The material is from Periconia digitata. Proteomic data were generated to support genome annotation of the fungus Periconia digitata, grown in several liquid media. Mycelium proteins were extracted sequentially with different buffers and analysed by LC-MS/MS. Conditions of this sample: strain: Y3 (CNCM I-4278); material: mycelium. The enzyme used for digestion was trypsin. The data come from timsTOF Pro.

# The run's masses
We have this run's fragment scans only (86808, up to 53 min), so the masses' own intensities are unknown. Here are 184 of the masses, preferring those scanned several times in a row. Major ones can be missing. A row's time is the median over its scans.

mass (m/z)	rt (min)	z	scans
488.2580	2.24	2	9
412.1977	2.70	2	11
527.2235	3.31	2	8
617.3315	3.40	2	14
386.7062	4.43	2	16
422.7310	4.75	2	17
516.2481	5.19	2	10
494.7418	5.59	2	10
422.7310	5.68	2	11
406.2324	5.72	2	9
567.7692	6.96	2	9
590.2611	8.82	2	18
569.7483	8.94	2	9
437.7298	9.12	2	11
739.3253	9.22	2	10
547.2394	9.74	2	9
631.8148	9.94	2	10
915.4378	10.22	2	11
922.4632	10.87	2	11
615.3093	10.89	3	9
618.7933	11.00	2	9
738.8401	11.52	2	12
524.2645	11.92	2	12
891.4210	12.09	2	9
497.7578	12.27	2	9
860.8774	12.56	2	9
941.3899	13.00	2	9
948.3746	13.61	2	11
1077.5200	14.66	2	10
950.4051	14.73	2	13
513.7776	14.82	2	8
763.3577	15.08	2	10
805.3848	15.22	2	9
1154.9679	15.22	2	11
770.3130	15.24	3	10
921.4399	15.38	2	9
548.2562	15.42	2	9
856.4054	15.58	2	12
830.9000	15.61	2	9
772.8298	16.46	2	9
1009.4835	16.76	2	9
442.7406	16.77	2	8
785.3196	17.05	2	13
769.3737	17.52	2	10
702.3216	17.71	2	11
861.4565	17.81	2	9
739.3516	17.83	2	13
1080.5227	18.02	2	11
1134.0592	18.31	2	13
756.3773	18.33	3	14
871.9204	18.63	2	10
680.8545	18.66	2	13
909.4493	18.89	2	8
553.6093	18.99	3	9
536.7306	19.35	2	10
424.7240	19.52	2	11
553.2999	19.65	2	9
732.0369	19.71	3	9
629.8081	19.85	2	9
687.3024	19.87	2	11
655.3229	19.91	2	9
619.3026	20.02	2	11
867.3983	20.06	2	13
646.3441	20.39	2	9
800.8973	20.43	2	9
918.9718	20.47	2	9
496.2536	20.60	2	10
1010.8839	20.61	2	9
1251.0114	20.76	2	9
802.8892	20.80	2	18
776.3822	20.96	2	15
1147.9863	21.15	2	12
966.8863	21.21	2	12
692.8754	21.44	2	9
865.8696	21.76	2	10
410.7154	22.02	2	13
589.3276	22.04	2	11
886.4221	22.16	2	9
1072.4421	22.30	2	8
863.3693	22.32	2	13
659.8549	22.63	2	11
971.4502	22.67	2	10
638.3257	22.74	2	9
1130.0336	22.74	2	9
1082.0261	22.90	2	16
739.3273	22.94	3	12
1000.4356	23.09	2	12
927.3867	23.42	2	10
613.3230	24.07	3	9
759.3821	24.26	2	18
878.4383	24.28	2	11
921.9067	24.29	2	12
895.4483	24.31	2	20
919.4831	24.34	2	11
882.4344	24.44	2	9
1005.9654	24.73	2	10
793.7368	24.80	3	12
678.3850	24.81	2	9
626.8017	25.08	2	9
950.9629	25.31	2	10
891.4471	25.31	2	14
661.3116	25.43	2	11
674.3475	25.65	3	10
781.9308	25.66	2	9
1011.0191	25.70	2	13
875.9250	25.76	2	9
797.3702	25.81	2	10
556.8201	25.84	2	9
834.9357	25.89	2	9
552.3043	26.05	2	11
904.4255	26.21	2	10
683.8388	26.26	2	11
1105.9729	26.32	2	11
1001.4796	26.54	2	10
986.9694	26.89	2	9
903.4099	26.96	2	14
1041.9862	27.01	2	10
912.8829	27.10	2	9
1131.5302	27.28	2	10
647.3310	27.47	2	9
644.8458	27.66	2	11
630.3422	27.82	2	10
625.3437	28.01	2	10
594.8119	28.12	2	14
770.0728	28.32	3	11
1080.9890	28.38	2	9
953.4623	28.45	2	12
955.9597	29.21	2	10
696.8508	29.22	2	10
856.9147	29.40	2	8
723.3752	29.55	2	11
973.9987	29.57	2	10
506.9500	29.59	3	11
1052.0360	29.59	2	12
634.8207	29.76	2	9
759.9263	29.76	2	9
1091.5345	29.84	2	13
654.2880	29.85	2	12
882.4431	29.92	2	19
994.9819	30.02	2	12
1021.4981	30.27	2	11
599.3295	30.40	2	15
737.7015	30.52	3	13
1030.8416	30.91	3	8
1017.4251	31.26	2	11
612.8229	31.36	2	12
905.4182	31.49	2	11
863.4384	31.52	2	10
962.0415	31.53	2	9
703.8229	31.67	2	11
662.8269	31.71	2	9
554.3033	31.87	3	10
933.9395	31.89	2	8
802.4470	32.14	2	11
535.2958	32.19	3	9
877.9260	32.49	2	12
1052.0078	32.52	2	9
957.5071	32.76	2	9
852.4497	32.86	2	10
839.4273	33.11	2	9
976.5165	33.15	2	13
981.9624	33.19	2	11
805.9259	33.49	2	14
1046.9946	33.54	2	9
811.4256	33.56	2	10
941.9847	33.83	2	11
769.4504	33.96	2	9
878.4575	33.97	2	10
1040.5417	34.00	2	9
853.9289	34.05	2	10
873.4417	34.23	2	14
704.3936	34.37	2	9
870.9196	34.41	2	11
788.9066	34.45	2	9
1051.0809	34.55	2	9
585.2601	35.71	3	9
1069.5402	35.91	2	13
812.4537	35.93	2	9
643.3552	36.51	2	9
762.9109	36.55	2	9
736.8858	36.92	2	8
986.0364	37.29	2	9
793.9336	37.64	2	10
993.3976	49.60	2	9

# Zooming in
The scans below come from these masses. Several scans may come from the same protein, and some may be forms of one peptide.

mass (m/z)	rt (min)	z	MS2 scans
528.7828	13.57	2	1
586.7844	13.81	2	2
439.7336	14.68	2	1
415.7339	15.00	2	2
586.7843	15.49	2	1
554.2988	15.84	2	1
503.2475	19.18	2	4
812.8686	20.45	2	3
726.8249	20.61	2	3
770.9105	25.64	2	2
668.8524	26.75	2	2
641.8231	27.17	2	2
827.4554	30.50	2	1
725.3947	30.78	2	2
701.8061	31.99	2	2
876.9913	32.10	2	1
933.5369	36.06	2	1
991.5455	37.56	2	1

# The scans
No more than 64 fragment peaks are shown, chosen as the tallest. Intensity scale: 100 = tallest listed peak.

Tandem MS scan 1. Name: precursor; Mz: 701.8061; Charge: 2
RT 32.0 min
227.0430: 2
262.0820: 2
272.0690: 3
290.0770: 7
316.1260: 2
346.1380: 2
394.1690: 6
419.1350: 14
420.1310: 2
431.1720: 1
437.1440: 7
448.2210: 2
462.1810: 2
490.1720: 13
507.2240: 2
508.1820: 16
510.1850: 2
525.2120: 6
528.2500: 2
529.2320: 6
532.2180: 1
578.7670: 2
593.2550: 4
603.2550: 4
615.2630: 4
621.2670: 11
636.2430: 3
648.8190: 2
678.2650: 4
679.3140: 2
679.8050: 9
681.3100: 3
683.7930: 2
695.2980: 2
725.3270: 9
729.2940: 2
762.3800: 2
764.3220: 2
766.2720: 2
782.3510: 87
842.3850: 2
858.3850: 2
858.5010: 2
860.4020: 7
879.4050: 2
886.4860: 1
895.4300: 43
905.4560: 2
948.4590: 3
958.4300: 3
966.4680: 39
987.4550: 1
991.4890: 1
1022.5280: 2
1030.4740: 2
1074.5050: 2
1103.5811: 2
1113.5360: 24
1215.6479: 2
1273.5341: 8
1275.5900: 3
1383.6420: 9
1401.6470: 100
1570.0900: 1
First choice: EC(cam)FAIGSLMSC(cam)K (prob. 0.99)
Peak identities: y7 (782.3510) | y8 (895.4300) | y9 (966.4680) | y10 (1113.5360) | b4 (508.1820) | b3-18 (419.1350) | b4-18 (490.1720) | b5 (621.2670) | y6 (725.3270) | b3 (437.1440) | b2 (290.0770) | y3 (394.1690) | y4 (525.2120) | b5-18 (603.2550) | y9-18 (948.4590) | b2-18 (272.0690) | y8(2+) (448.2210) | a2 (262.0820)

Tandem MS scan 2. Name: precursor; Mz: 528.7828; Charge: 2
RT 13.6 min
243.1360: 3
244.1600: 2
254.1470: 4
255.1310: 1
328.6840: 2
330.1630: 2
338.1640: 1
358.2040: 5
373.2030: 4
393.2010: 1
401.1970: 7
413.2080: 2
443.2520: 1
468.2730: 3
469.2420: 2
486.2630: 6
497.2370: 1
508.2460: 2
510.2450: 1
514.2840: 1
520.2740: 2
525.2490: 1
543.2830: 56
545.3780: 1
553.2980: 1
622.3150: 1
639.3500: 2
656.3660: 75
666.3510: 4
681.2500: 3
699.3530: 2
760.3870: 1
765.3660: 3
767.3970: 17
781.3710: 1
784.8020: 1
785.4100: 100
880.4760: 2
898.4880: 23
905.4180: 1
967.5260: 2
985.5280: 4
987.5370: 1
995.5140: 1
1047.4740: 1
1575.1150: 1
First choice: ASIELGQNPK (prob. 0.99)
Peak identities: y7 (785.4100) | y6 (656.3660) | y5 (543.2830) | y8 (898.4880) | y7-18 (767.3970) | b4 (401.1970) | y4 (486.2630) | y3 (358.2040) | y9 (985.5280) | b3-18 (254.1470) | a4 (373.2030) | int(SIE) (330.1630) | y8-18 (880.4760) | int(LGQN) (413.2080) | y4-17 (469.2420) | y6-17 (639.3500) | b7 (699.3530) | p-17(2+) (520.2740) | y6(2+) (328.6840) | y2 (244.1600) | y9-18 (967.5260) | y7(2+) (393.2010) | b5 (514.2840) | b6-18 (553.2980)

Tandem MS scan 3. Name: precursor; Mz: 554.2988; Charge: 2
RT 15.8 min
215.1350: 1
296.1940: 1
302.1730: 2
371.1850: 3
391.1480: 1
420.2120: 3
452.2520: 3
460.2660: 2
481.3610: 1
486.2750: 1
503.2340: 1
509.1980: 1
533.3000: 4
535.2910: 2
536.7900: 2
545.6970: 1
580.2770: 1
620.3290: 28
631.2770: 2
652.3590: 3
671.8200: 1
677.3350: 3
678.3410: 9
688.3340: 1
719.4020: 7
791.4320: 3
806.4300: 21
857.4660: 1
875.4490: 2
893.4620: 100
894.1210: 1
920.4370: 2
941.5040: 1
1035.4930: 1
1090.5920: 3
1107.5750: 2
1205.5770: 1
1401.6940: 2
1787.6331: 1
First choice: TISSVSLASSR (prob. 0.99)
Peak identities: y9 (893.4620) | y6 (620.3290) | y8 (806.4300) | y7 (719.4020) | y5 (533.3000) | y4 (420.2120) | b4-18 (371.1850) | b3 (302.1730) | y9-18 (875.4490) | b2 (215.1350)

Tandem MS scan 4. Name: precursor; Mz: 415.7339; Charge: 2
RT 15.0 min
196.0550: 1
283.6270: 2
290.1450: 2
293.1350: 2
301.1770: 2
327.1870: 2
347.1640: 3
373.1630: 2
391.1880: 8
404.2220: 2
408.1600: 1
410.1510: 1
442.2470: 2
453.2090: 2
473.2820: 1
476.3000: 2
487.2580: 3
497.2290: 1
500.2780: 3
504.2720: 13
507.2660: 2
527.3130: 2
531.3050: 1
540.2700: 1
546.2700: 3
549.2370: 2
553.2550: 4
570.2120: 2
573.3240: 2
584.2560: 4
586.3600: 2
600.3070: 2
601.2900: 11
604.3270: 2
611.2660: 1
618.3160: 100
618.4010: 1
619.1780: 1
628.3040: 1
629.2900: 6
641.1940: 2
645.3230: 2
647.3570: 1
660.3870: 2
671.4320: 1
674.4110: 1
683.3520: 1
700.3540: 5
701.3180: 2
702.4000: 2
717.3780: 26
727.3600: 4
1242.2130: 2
First choice: LVNLTDR (prob. 0.99)
Peak identities: y5 (618.3160) | y6 (717.3780) | y4 (504.2720) | y5-17 (601.2900) | y3 (391.1880) | y6-17 (700.3540) | y4-17 (487.2580) | y2 (290.1450) | y5-18 (600.3070)

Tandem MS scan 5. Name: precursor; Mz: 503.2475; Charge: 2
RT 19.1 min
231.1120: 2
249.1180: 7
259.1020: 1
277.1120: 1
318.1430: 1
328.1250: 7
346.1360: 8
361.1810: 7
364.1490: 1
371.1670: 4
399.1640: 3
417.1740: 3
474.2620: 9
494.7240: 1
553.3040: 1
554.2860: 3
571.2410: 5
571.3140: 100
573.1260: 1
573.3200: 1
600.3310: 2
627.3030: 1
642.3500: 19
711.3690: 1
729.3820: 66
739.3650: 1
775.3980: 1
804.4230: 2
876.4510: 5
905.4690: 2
First choice: EFSAPIADR (prob. 0.99)
Peak identities: y5 (571.3140) | y7 (729.3820) | y6 (642.3500) | y4 (474.2620) | b3-18 (346.1360) | a2 (249.1180) | y3 (361.1810) | y8 (876.4510) | y5-17 (554.2860) | b4-18 (417.1740) | b3 (364.1490) | y5-18 (553.3040) | y7-18 (711.3690) | b6-18 (627.3030) | b2 (277.1120) | b2-18 (259.1020)

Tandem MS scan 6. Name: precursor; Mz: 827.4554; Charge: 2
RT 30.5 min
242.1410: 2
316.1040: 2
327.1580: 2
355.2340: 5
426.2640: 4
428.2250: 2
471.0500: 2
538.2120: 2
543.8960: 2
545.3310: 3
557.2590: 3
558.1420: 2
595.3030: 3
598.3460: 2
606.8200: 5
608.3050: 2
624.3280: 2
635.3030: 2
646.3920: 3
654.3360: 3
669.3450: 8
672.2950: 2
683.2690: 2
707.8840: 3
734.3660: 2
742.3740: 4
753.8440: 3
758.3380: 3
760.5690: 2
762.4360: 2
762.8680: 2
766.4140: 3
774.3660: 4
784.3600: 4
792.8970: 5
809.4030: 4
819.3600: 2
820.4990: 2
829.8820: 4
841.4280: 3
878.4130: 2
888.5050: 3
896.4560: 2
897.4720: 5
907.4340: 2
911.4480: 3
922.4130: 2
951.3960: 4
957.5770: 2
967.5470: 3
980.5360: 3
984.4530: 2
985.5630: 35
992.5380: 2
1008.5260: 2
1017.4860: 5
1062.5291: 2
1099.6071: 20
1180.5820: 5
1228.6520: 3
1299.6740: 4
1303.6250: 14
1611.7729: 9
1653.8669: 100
First choice: LQLAENPEITATVVR (prob. 0.99)
Peak identities: y9 (985.5630) | y10 (1099.6071) | b6 (669.3450) | b3 (355.2340) | b4 (426.2640) | y12 (1299.6740) | y5 (545.3310) | y8 (888.5050) | y9-18 (967.5470) | a9 (980.5360) | y11 (1228.6520) | y6 (646.3920) | b7 (766.4140) | b8-17 (878.4130) | b9 (1008.5260)

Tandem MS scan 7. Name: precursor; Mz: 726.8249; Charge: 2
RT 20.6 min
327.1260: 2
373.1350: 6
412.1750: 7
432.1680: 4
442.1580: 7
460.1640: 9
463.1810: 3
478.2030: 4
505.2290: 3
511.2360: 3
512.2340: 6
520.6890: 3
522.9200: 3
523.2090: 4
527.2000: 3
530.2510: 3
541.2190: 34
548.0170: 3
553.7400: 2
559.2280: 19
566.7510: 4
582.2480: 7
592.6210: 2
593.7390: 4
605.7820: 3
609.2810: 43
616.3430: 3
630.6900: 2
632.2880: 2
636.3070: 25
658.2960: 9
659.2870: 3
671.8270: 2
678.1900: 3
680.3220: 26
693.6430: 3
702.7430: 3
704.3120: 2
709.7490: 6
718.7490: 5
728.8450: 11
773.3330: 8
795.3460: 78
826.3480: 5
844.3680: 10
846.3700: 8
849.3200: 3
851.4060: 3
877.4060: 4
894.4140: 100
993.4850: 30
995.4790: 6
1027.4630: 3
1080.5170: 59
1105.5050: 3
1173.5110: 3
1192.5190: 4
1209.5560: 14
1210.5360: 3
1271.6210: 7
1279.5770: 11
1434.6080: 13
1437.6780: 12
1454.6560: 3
First choice: DGAESVVDAPSYDK (prob. 0.99)
Peak identities: y8 (894.4140) | y7 (795.3460) | y10 (1080.5170) | y5 (609.2810) | b6-18 (541.2190) | y9 (993.4850) | y6 (680.3220) | b6 (559.2280) | y11 (1209.5560) | b9 (844.3680) | b5 (460.1640) | b7 (658.2960) | b8 (773.3330) | b5-18 (442.1580) | y4 (512.2340) | b4 (373.1350) | b9-18 (826.3480) | y11-17 (1192.5190) | a5 (432.1680) | b12-18 (1173.5110) | int(PSYD) (463.1810) | y12-17(2+) (632.2880)

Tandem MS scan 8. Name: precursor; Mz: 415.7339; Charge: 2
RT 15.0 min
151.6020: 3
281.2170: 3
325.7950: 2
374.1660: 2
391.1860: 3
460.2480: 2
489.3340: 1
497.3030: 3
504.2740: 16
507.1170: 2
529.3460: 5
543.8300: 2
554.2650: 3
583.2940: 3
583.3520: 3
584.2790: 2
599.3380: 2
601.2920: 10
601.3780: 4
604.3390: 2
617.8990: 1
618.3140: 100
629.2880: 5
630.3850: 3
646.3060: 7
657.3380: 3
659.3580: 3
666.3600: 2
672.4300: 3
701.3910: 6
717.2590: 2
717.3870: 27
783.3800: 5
The same precursor as scan 4 and at about the same time. The peaks in common include that scan's y3, y4, y5 and y6.
First choice: LVNLTDR (prob. 0.95)
Peak identities: y5 (618.3140) | y6 (717.3870) | y4 (504.2740) | y5-17 (601.2920) | y3 (391.1860) | y3-17 (374.1660)

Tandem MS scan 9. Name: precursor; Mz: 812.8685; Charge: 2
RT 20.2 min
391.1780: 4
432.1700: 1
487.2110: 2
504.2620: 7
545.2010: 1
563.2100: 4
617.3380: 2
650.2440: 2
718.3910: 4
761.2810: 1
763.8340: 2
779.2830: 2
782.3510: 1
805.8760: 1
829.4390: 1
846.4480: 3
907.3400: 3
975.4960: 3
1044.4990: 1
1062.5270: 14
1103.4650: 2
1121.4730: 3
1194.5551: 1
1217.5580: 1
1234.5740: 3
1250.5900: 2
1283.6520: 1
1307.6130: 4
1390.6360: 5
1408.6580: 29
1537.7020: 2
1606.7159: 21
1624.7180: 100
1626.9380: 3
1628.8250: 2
First choice: SETGGMSEQTIIEDK (prob. 0.99)
Peak identities: y13 (1408.6580) | y9 (1062.5270) | y4 (504.2620) | y13-18 (1390.6360) | b6 (563.2100) | y12 (1307.6130) | y6 (718.3910) | y3 (391.1780) | b9 (907.3400) | b11 (1121.4730) | y7 (846.4480) | y8 (975.4960) | b12 (1234.5740) | b8 (779.2830) | y11 (1250.5900) | b11-18 (1103.4650) | y14 (1537.7020) | b7 (650.2440) | b5 (432.1700) | b6-18 (545.2010) | b8-18 (761.2810) | y7-17 (829.4390)

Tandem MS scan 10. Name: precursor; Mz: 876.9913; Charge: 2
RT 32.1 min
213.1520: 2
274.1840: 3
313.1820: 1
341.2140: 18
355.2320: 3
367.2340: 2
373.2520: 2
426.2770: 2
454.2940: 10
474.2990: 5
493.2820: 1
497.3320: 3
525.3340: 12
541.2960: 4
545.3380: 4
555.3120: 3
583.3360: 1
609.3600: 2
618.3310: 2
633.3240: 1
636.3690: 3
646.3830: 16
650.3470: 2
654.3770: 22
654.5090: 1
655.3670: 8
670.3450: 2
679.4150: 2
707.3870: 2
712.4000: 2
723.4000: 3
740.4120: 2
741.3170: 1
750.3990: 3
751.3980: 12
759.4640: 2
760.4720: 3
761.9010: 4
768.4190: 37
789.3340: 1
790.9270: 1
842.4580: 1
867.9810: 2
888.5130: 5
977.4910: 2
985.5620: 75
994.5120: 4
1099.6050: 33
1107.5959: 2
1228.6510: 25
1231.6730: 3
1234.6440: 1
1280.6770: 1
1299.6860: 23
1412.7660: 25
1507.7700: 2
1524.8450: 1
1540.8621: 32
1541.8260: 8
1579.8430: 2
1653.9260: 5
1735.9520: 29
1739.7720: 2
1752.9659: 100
Relative to scan 6, this peptide measures about 99.07 Da heavier. Recurring here: that scan's y5, y6, y8, y9, y10, y11 and y12. Moved by the same mass: scan 6's b3 to 454.2940 (b4 here), b4 to 525.3340 (b5 here), b6 to 768.4190 (b7 here), b9 to 1107.5959 (b10 here).
First choice: VLQLAENPEITATVVR (prob. 0.99)
Peak identities: p (1752.9659) | y9 (985.5620) | b7 (768.4190) | y10 (1099.6050) | y11 (1228.6510) | y13 (1412.7660) | y12 (1299.6860) | b6 (654.3770) | b3 (341.2140) | y6 (646.3830) | b7-17 (751.3980) | b5 (525.3340) | b4 (454.2940) | y15 (1653.9260) | y4 (474.2990) | y8 (888.5130) | y14-18(2+) (761.9010) | y5 (545.3380) | b9 (994.5120) | y10-18(2+) (541.2960) | b6-18 (636.3690) | int(LQL) (355.2320) | b7-18 (750.3990) | y2 (274.1840) | y12(2+) (650.3470) | p-18(2+) (867.9810) | y3 (373.2520) | b10 (1107.5959) | b9-17 (977.4910) | y7 (759.4640) | int(QLA) (313.1820) | y9(2+) (493.2820)

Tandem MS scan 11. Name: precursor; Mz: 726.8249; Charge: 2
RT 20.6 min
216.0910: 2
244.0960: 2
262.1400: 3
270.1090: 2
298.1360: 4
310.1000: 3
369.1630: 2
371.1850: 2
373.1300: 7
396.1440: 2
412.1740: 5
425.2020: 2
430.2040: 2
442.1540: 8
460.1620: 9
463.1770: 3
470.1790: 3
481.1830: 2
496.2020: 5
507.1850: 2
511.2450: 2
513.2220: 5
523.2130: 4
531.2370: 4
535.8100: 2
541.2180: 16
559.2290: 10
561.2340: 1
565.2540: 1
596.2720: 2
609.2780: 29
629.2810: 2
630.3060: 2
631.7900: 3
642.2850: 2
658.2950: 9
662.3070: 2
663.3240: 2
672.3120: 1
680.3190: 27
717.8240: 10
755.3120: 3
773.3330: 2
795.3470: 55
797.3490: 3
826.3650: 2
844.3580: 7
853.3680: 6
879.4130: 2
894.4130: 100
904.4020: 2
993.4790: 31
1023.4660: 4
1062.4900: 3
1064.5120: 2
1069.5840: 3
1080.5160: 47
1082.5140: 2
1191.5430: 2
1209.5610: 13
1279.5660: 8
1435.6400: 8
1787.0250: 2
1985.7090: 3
The same precursor as scan 7 and at about the same time. The peaks in common include that scan's b9, y5, y6, y7, y8, y9, y10 and y11.
First choice: DGAESVVDAPSYDK (prob. 0.99)
Peak identities: y8 (894.4130) | y7 (795.3470) | y10 (1080.5160) | y9 (993.4790) | y5 (609.2780) | y6 (680.3190) | b6-18 (541.2180) | y11 (1209.5610) | p-18(2+) (717.8240) | b6 (559.2290) | b7 (658.2950) | b5 (460.1620) | b5-18 (442.1540) | b9 (844.3580) | b4 (373.1300) | a6 (531.2370) | y10-18 (1062.4900) | int(PSYD) (463.1770) | y12-18(2+) (631.7900) | y2 (262.1400) | b8-18 (755.3120) | b3 (244.0960) | b8 (773.3330) | a7 (630.3060) | y3 (425.2020) | y11-18(2+) (596.2720) | b9-18 (826.3650) | y11-18 (1191.5430) | y6-18 (662.3070)

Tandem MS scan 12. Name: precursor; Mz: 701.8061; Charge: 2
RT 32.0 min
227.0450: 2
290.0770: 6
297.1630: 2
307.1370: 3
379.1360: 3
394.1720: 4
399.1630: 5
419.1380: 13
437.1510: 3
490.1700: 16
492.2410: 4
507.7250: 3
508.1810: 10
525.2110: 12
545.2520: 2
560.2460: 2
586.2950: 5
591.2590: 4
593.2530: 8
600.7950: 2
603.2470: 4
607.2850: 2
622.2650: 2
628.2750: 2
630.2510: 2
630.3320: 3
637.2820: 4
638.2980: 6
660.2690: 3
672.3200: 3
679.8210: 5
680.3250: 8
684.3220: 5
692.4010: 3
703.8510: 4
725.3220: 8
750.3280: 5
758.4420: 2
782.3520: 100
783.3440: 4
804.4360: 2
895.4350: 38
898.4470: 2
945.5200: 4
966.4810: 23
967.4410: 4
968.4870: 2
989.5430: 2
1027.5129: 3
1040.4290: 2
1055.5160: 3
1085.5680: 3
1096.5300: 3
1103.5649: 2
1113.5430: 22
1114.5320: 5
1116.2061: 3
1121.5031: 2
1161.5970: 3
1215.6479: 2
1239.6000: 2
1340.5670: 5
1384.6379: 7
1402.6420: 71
The same precursor as scan 1 and at about the same time. The peaks in common include scan 1's b4, y3, y4, y6, y7, y8, y9 and y10.
First choice: EC(cam)FAIGSLMSC(cam)K (prob. 0.99)
Peak identities: y7 (782.3520) | y8 (895.4350) | y9 (966.4810) | y10 (1113.5430) | b4-18 (490.1700) | b3-18 (419.1380) | y4 (525.2110) | b4 (508.1810) | y6 (725.3220) | b2 (290.0770) | y5 (638.2980) | y3 (394.1720) | b5-18 (603.2470) | y11(2+) (637.2820) | y2 (307.1370) | b6-18 (660.2690) | y10-17 (1096.5300) | b3 (437.1510) | y11-18(2+) (628.2750)

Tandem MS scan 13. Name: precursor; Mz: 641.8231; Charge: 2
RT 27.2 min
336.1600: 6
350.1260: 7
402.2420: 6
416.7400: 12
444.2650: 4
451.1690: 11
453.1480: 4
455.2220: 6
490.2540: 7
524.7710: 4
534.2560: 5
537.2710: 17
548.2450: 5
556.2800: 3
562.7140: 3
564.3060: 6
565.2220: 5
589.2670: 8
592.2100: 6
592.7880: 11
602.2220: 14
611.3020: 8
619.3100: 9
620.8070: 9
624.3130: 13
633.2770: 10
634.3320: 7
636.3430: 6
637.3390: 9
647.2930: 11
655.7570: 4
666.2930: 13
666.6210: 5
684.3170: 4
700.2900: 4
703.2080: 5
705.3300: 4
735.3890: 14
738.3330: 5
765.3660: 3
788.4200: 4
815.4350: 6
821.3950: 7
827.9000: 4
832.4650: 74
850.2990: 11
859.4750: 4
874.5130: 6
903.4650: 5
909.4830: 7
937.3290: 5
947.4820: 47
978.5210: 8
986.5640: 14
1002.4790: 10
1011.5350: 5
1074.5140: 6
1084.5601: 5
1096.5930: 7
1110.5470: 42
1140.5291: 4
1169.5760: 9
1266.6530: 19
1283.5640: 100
First choice: TAYDPVVNTFR (prob. 0.99)
Peak identities: y7 (832.4650) | y8 (947.4820) | y9 (1110.5470) | y4 (537.2710) | y7(2+) (416.7400) | b6 (647.2930) | y5-17 (619.3100) | y7-17 (815.4350) | y5 (636.3430) | b3 (336.1600) | b5 (548.2450)

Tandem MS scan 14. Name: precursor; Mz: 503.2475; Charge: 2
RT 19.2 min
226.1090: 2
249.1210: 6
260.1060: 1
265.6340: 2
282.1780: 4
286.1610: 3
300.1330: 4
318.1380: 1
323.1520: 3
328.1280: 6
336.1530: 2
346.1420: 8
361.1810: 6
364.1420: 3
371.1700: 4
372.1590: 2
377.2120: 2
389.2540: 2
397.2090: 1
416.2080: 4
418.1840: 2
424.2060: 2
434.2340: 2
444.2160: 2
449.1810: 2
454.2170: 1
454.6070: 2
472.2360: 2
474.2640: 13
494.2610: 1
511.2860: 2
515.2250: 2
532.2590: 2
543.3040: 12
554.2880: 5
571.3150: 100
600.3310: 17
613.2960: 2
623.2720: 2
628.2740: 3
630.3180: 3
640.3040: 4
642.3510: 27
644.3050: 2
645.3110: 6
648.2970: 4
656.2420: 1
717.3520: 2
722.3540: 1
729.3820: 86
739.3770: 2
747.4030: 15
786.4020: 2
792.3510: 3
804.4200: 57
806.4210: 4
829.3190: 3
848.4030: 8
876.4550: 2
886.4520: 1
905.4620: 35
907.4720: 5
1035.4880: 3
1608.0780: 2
The same precursor as scan 5 and at about the same time. The peaks in common include scan 5's y3, y4, y5, y6, y7 and y8.
First choice: EFSAPIADR (prob. 0.99)
Peak identities: y5 (571.3150) | y7 (729.3820) | y6 (642.3510) | y4 (474.2640) | y3 (361.1810) | a2 (249.1210) | y5-17 (554.2880) | int(API) (282.1780) | y5(2+) (286.1610) | y8 (876.4550) | a3 (336.1530)

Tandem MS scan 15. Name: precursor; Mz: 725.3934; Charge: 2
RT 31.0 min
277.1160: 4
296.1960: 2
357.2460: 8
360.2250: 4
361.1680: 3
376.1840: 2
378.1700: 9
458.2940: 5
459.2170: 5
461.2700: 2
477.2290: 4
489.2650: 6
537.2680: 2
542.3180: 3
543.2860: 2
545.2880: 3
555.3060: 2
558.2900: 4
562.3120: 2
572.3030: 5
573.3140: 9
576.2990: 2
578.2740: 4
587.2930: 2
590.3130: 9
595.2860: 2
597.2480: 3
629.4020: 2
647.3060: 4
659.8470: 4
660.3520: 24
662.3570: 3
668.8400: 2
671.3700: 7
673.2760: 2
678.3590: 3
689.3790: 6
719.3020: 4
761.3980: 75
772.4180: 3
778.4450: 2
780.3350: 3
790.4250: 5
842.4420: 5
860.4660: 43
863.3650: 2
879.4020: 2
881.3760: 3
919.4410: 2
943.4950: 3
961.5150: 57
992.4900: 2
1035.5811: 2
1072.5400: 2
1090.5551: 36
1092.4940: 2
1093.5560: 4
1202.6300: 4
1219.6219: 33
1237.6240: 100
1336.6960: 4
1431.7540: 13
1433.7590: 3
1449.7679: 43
First choice: IVFETVTSDTPLK (prob. 0.99)
Peak identities: y11 (1237.6240) | y7 (761.3980) | y9 (961.5150) | y8 (860.4660) | p (1449.7679) | y10 (1090.5551) | y11-18 (1219.6219) | y6 (660.3520) | y5 (573.3140) | b5 (590.3130) | y3 (357.2460) | b6-18 (671.3700) | b6 (689.3790) | b4 (489.2650) | b5-18 (572.3030) | y4 (458.2940) | y8-18 (842.4420) | b7 (790.4250) | y12 (1336.6960) | b3 (360.2250) | int(FE) (277.1160) | int(VFET) (477.2290) | y12-18(2+) (659.8470) | b7-18 (772.4180) | y9-18 (943.4950) | y10-18 (1072.5400) | a4 (461.2700) | b9 (992.4900) | y10-17(2+) (537.2680) | y5-18 (555.3060) | int(VFE) (376.1840) | y12(2+) (668.8400)

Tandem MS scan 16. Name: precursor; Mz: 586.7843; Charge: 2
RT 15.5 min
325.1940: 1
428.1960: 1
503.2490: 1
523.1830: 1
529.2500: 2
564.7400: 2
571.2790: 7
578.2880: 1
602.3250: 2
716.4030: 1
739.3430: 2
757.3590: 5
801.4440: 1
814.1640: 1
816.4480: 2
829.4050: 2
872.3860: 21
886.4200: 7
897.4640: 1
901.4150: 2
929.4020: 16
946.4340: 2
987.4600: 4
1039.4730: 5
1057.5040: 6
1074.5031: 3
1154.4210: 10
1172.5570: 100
First choice: RGEIDWDGKP (prob. 0.99)
Peak identities: p (1172.5570) | b7 (872.3860) | b8 (929.4020) | b5 (571.2790) | b9 (1057.5040) | b9-18 (1039.4730) | b6 (757.3590) | b9(2+) (529.2500) | a8 (901.4150) | b6-18 (739.3430)

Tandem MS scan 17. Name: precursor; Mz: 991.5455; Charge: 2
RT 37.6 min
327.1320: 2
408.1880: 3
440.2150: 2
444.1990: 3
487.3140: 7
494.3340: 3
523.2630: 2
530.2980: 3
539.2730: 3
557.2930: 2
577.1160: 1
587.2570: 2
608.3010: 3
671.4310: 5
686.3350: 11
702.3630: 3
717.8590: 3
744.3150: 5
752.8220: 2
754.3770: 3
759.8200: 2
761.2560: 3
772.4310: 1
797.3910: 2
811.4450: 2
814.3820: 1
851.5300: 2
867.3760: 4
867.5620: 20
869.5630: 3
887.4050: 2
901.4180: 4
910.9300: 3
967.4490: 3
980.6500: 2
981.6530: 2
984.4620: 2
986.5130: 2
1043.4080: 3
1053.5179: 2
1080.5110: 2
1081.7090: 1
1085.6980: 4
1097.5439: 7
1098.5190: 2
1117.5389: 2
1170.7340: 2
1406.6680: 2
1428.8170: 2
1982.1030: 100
First choice: VNETLEQSTIPVAILINK (prob. 0.90)
Peak identities: p (1982.1030) | y8 (867.5620) | b6 (686.3350) | b10-18 (1097.5439) | b8 (901.4180) | b5-18 (539.2730) | int(PVAIL) (494.3340) | y9 M+1 (981.6530) | y9 (980.6500) | b5 (557.2930) | b9-18 (984.4620) | b10-17 (1098.5190) | b7 (814.3820) | y10 (1081.7090)

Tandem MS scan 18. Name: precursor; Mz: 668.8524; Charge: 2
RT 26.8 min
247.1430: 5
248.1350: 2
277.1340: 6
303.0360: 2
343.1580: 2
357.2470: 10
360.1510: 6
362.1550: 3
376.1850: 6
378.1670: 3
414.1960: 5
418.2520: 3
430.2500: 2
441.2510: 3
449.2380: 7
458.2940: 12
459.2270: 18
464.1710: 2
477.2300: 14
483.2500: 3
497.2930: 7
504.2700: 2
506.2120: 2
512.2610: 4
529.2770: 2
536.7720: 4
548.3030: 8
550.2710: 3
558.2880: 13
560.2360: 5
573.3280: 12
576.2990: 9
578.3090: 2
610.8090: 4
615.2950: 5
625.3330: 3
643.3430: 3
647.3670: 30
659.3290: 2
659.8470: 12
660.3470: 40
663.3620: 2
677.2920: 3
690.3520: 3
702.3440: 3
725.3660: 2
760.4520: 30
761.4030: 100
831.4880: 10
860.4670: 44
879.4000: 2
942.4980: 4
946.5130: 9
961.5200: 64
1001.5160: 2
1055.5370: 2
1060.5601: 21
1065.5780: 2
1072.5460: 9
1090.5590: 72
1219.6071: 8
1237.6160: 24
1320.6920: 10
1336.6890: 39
Compared with scan 15, this peptide measures about 113.08 Da lighter. Shared peaks include scan 15's y4, y5, y6, y7, y8, y9, y10 and y11. Moved by the same mass: that scan's b3 to 247.1430 (b2 here), b4 to 376.1850 (b3 here), b5 to 477.2300 (b4 here), b6 to 576.2990 (b5 here), b9 to 879.4000 (b8 here).
First choice: VFETVTSDTPLK (prob. 0.99)
Peak identities: y7 (761.4030) | y10 (1090.5590) | y9 (961.5200) | y8 (860.4670) | y6 (660.3470) | p (1336.6890) | y11 (1237.6160) | b4-18 (459.2270) | b4 (477.2300) | b5-18 (558.2880) | y4 (458.2940) | p-18(2+) (659.8470) | y5 (573.3280) | y3 (357.2470) | y10-18 (1072.5460) | b5 (576.2990) | a5 (548.3030) | y11-18 (1219.6071) | a4 (449.2380) | b3 (376.1850) | b2 (247.1430) | y11-17(2+) (610.8090) | y10-18(2+) (536.7720) | b8 (879.4000) | b6-18 (659.3290)

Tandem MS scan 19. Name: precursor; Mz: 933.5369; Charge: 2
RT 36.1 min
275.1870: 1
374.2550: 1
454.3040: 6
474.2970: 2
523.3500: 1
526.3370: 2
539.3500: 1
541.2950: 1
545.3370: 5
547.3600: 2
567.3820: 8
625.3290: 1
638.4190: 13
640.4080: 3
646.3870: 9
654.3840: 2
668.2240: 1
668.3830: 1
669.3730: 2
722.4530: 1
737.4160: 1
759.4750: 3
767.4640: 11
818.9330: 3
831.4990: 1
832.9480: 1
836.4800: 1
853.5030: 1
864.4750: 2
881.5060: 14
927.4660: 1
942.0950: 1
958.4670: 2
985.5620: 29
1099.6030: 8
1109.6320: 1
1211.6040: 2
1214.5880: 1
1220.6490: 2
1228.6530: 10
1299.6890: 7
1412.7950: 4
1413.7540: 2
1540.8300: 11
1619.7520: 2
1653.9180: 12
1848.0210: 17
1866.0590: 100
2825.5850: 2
Compared with scan 10, the neutral mass is about 113.09 Da heavier. Recurring here: that scan's y6, y7, y9, y10, y11, y12, y13 and y15. Moved by the same mass: scan 10's b3 to 454.3040 (b4 here), b4 to 567.3820 (b5 here), b5 to 638.4190 (b6 here), b6 to 767.4640 (b7 here), b7 to 881.5060 (b8 here).
First choice: LVLQLAENPEITATVVR (prob. 0.99)
Peak identities: p (1866.0590) | y9 (985.5620) | b8 (881.5060) | b6 (638.4190) | y15 (1653.9180) | b7 (767.4640) | y14 (1540.8300) | y11 (1228.6530) | y6 (646.3870) | b5 (567.3820) | y10 (1099.6030) | y12 (1299.6890) | b4 (454.3040) | y5 (545.3370) | y13 (1412.7950) | y15-17(2+) (818.9330) | y7 (759.4750) | b8-17 (864.4750) | y11-17 (1211.6040) | y4 (474.2970) | y10-18(2+) (541.2950)

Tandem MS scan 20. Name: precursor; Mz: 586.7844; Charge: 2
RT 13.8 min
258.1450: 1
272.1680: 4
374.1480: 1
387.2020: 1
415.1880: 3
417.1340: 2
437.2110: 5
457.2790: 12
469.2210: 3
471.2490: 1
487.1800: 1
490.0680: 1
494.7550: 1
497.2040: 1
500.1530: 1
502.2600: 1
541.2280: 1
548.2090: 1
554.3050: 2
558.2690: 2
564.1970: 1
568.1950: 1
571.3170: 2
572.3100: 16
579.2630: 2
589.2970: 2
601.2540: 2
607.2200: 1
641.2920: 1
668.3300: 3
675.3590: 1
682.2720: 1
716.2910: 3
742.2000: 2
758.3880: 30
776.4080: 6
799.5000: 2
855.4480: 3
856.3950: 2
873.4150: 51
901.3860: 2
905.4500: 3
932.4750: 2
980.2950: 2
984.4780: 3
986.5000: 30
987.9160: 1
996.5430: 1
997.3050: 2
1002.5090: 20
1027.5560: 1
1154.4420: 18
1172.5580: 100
First choice: GEIDWDGKPR (prob. 0.99)
Peak identities: p (1172.5580) | y7 (873.4150) | y8 (986.5000) | y6 (758.3880) | y5 (572.3100) | y4 (457.2790) | y7(2+) (437.2110) | y2 (272.1680) | b4 (415.1880) | b6 (716.2910) | y5-18 (554.3050) | y7-17 (856.3950) | y9(2+) (558.2690) | b5 (601.2540) | b8 (901.3860) | int(DWD) (417.1340)
Probable second peptide in the scan: AVPETVVDSQK, 2+, precursor 586.81. Ions: y6 (675.3590) | y7 (776.4080) | y8 (905.4500) | y9 (1002.5090)

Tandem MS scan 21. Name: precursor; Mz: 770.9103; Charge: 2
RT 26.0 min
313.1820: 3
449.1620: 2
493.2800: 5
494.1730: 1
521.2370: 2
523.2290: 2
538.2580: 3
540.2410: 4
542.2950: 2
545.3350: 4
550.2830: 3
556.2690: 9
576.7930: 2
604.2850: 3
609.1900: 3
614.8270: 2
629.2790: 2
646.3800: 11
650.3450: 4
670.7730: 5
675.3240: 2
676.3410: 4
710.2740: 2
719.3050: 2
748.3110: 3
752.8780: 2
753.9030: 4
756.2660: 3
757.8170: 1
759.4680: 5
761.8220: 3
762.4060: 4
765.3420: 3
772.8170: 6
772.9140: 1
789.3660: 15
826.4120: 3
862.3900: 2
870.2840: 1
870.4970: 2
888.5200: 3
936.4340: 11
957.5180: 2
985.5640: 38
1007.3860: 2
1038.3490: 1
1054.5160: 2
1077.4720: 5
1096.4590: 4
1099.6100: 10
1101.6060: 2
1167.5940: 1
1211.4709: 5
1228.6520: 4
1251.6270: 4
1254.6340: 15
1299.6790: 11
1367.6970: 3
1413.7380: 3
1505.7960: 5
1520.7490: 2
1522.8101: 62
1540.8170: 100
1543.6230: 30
Compared with scan 6, this peptide measures about 113.09 Da lighter. Shared peaks include scan 6's y5, y6, y8, y9, y10, y11 and y12. Shifted by that mass: scan 6's b4 to 313.1820 (b3 here).
First choice: QLAENPEITATVVR (prob. 0.99)
Peak identities: p (1540.8170) | y9 (985.5640) | y12 (1299.6790) | y6 (646.3800) | y10 (1099.6100) | b5 (556.2690) | y7 (759.4680) | y9(2+) (493.2800) | y11 (1228.6520) | y5 (545.3350) | p-17(2+) (762.4060) | y12(2+) (650.3450) | y8 (888.5200) | b7-17 (765.3420) | b5-18 (538.2580) | b3 (313.1820) | y8-18 (870.4970) | y11(2+) (614.8270)

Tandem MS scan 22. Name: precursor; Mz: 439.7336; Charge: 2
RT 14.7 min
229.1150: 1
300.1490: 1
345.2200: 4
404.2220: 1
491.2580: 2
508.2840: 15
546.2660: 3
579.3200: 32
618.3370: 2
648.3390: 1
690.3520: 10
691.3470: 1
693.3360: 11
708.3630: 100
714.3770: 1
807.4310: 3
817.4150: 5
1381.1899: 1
First choice: AVEAYGLR (prob. 0.99)
Peak identities: y6 (708.3630) | y5 (579.3200) | y4 (508.2840) | y6-18 (690.3520) | y3 (345.2200) | y7 (807.4310) | y4-17 (491.2580) | y7(2+) (404.2220) | int(VE) (229.1150)

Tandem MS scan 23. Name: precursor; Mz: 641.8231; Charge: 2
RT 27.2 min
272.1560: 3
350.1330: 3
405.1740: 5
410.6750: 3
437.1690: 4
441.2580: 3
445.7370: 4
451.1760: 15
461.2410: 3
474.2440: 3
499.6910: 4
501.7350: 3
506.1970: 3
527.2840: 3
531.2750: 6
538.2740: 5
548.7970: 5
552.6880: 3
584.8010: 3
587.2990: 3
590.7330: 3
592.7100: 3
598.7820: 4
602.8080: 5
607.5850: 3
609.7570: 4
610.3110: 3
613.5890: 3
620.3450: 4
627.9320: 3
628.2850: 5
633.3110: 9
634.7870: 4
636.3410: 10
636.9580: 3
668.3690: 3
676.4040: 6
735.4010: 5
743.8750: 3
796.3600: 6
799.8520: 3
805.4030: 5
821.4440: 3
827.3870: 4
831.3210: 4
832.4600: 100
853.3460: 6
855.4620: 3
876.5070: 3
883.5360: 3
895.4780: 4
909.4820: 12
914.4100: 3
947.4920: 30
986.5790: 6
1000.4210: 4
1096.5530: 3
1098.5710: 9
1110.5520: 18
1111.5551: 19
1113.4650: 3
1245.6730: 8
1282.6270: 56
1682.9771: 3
Same precursor as scan 13 and at about the same time. Recurring here: that scan's y5, y7, y8 and y9.
First choice: TAYDPVVNTFR (prob. 0.99)
Peak identities: y7 (832.4600) | p (1282.6270) | y8 (947.4920) | y9 M+1 (1111.5551) | y9 (1110.5520) | b4 (451.1760) | y5 (636.3410) | p-17(2+) (633.3110) | y6 (735.4010) | y8(2+) (474.2440) | int(AYD) (350.1330)

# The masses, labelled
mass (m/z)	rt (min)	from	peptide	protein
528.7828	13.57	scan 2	ASIELGQNPK	Cation/H+ exchanger transmembrane domain-containing protein (A0A9W4ULA0)
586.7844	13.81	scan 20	GEIDWDGKPR	Cation/H+ exchanger transmembrane domain-containing protein (A0A9W4ULA0)
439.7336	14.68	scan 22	AVEAYGLR	Cation/H+ exchanger transmembrane domain-containing protein (A0A9W4ULA0)
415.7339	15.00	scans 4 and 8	LVNLTDR	Cation/H+ exchanger transmembrane domain-containing protein (A0A9W4ULA0)
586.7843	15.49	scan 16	RGEIDWDGKP	Cation/H+ exchanger transmembrane domain-containing protein (A0A9W4ULA0)
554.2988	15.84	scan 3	TISSVSLASSR	Cation/H+ exchanger transmembrane domain-containing protein (A0A9W4ULA0)
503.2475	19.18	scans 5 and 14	EFSAPIADR	Cation/H+ exchanger transmembrane domain-containing protein (A0A9W4ULA0)
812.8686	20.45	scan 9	SETGGMSEQTIIEDK	Cation/H+ exchanger transmembrane domain-containing protein (A0A9W4ULA0)
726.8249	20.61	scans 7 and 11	DGAESVVDAPSYDK	Cation/H+ exchanger transmembrane domain-containing protein (A0A9W4ULA0)
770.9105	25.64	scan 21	QLAENPEITATVVR	Cation/H+ exchanger transmembrane domain-containing protein (A0A9W4ULA0)
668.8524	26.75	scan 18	VFETVTSDTPLK	Cation/H+ exchanger transmembrane domain-containing protein (A0A9W4ULA0)
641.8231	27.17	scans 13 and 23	TAYDPVVNTFR	Cation/H+ exchanger transmembrane domain-containing protein (A0A9W4ULA0)
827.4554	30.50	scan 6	LQLAENPEITATVVR	Cation/H+ exchanger transmembrane domain-containing protein (A0A9W4ULA0)
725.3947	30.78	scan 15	IVFETVTSDTPLK	Cation/H+ exchanger transmembrane domain-containing protein (A0A9W4ULA0)
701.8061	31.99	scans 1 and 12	EC(cam)FAIGSLMSC(cam)K	Cation/H+ exchanger transmembrane domain-containing protein (A0A9W4ULA0)
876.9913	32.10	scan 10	VLQLAENPEITATVVR	Cation/H+ exchanger transmembrane domain-containing protein (A0A9W4ULA0)
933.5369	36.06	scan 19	LVLQLAENPEITATVVR	Cation/H+ exchanger transmembrane domain-containing protein (A0A9W4ULA0)
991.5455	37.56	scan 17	VNETLEQSTIPVAILINK	Cation/H+ exchanger transmembrane domain-containing protein (A0A9W4ULA0)

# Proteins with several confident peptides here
- Scans 1, 2, 3, 4, 5, 6, 7, 8, 9, 10, 11, 12, 13, 14, 15, 16, 17, 18, 19, 20, 21, 22 and 23: 18 peptides of Cation/H+ exchanger transmembrane domain-containing protein (PDIGIT_LOCUS10879, A0A9W4ULA0). These scans cover residues 380-391, 448-472, 536-550, 564-574, 615-629, 644-661, 680-690, 693-701, 721-737, 794-806 and 812-821 of its 883 residues.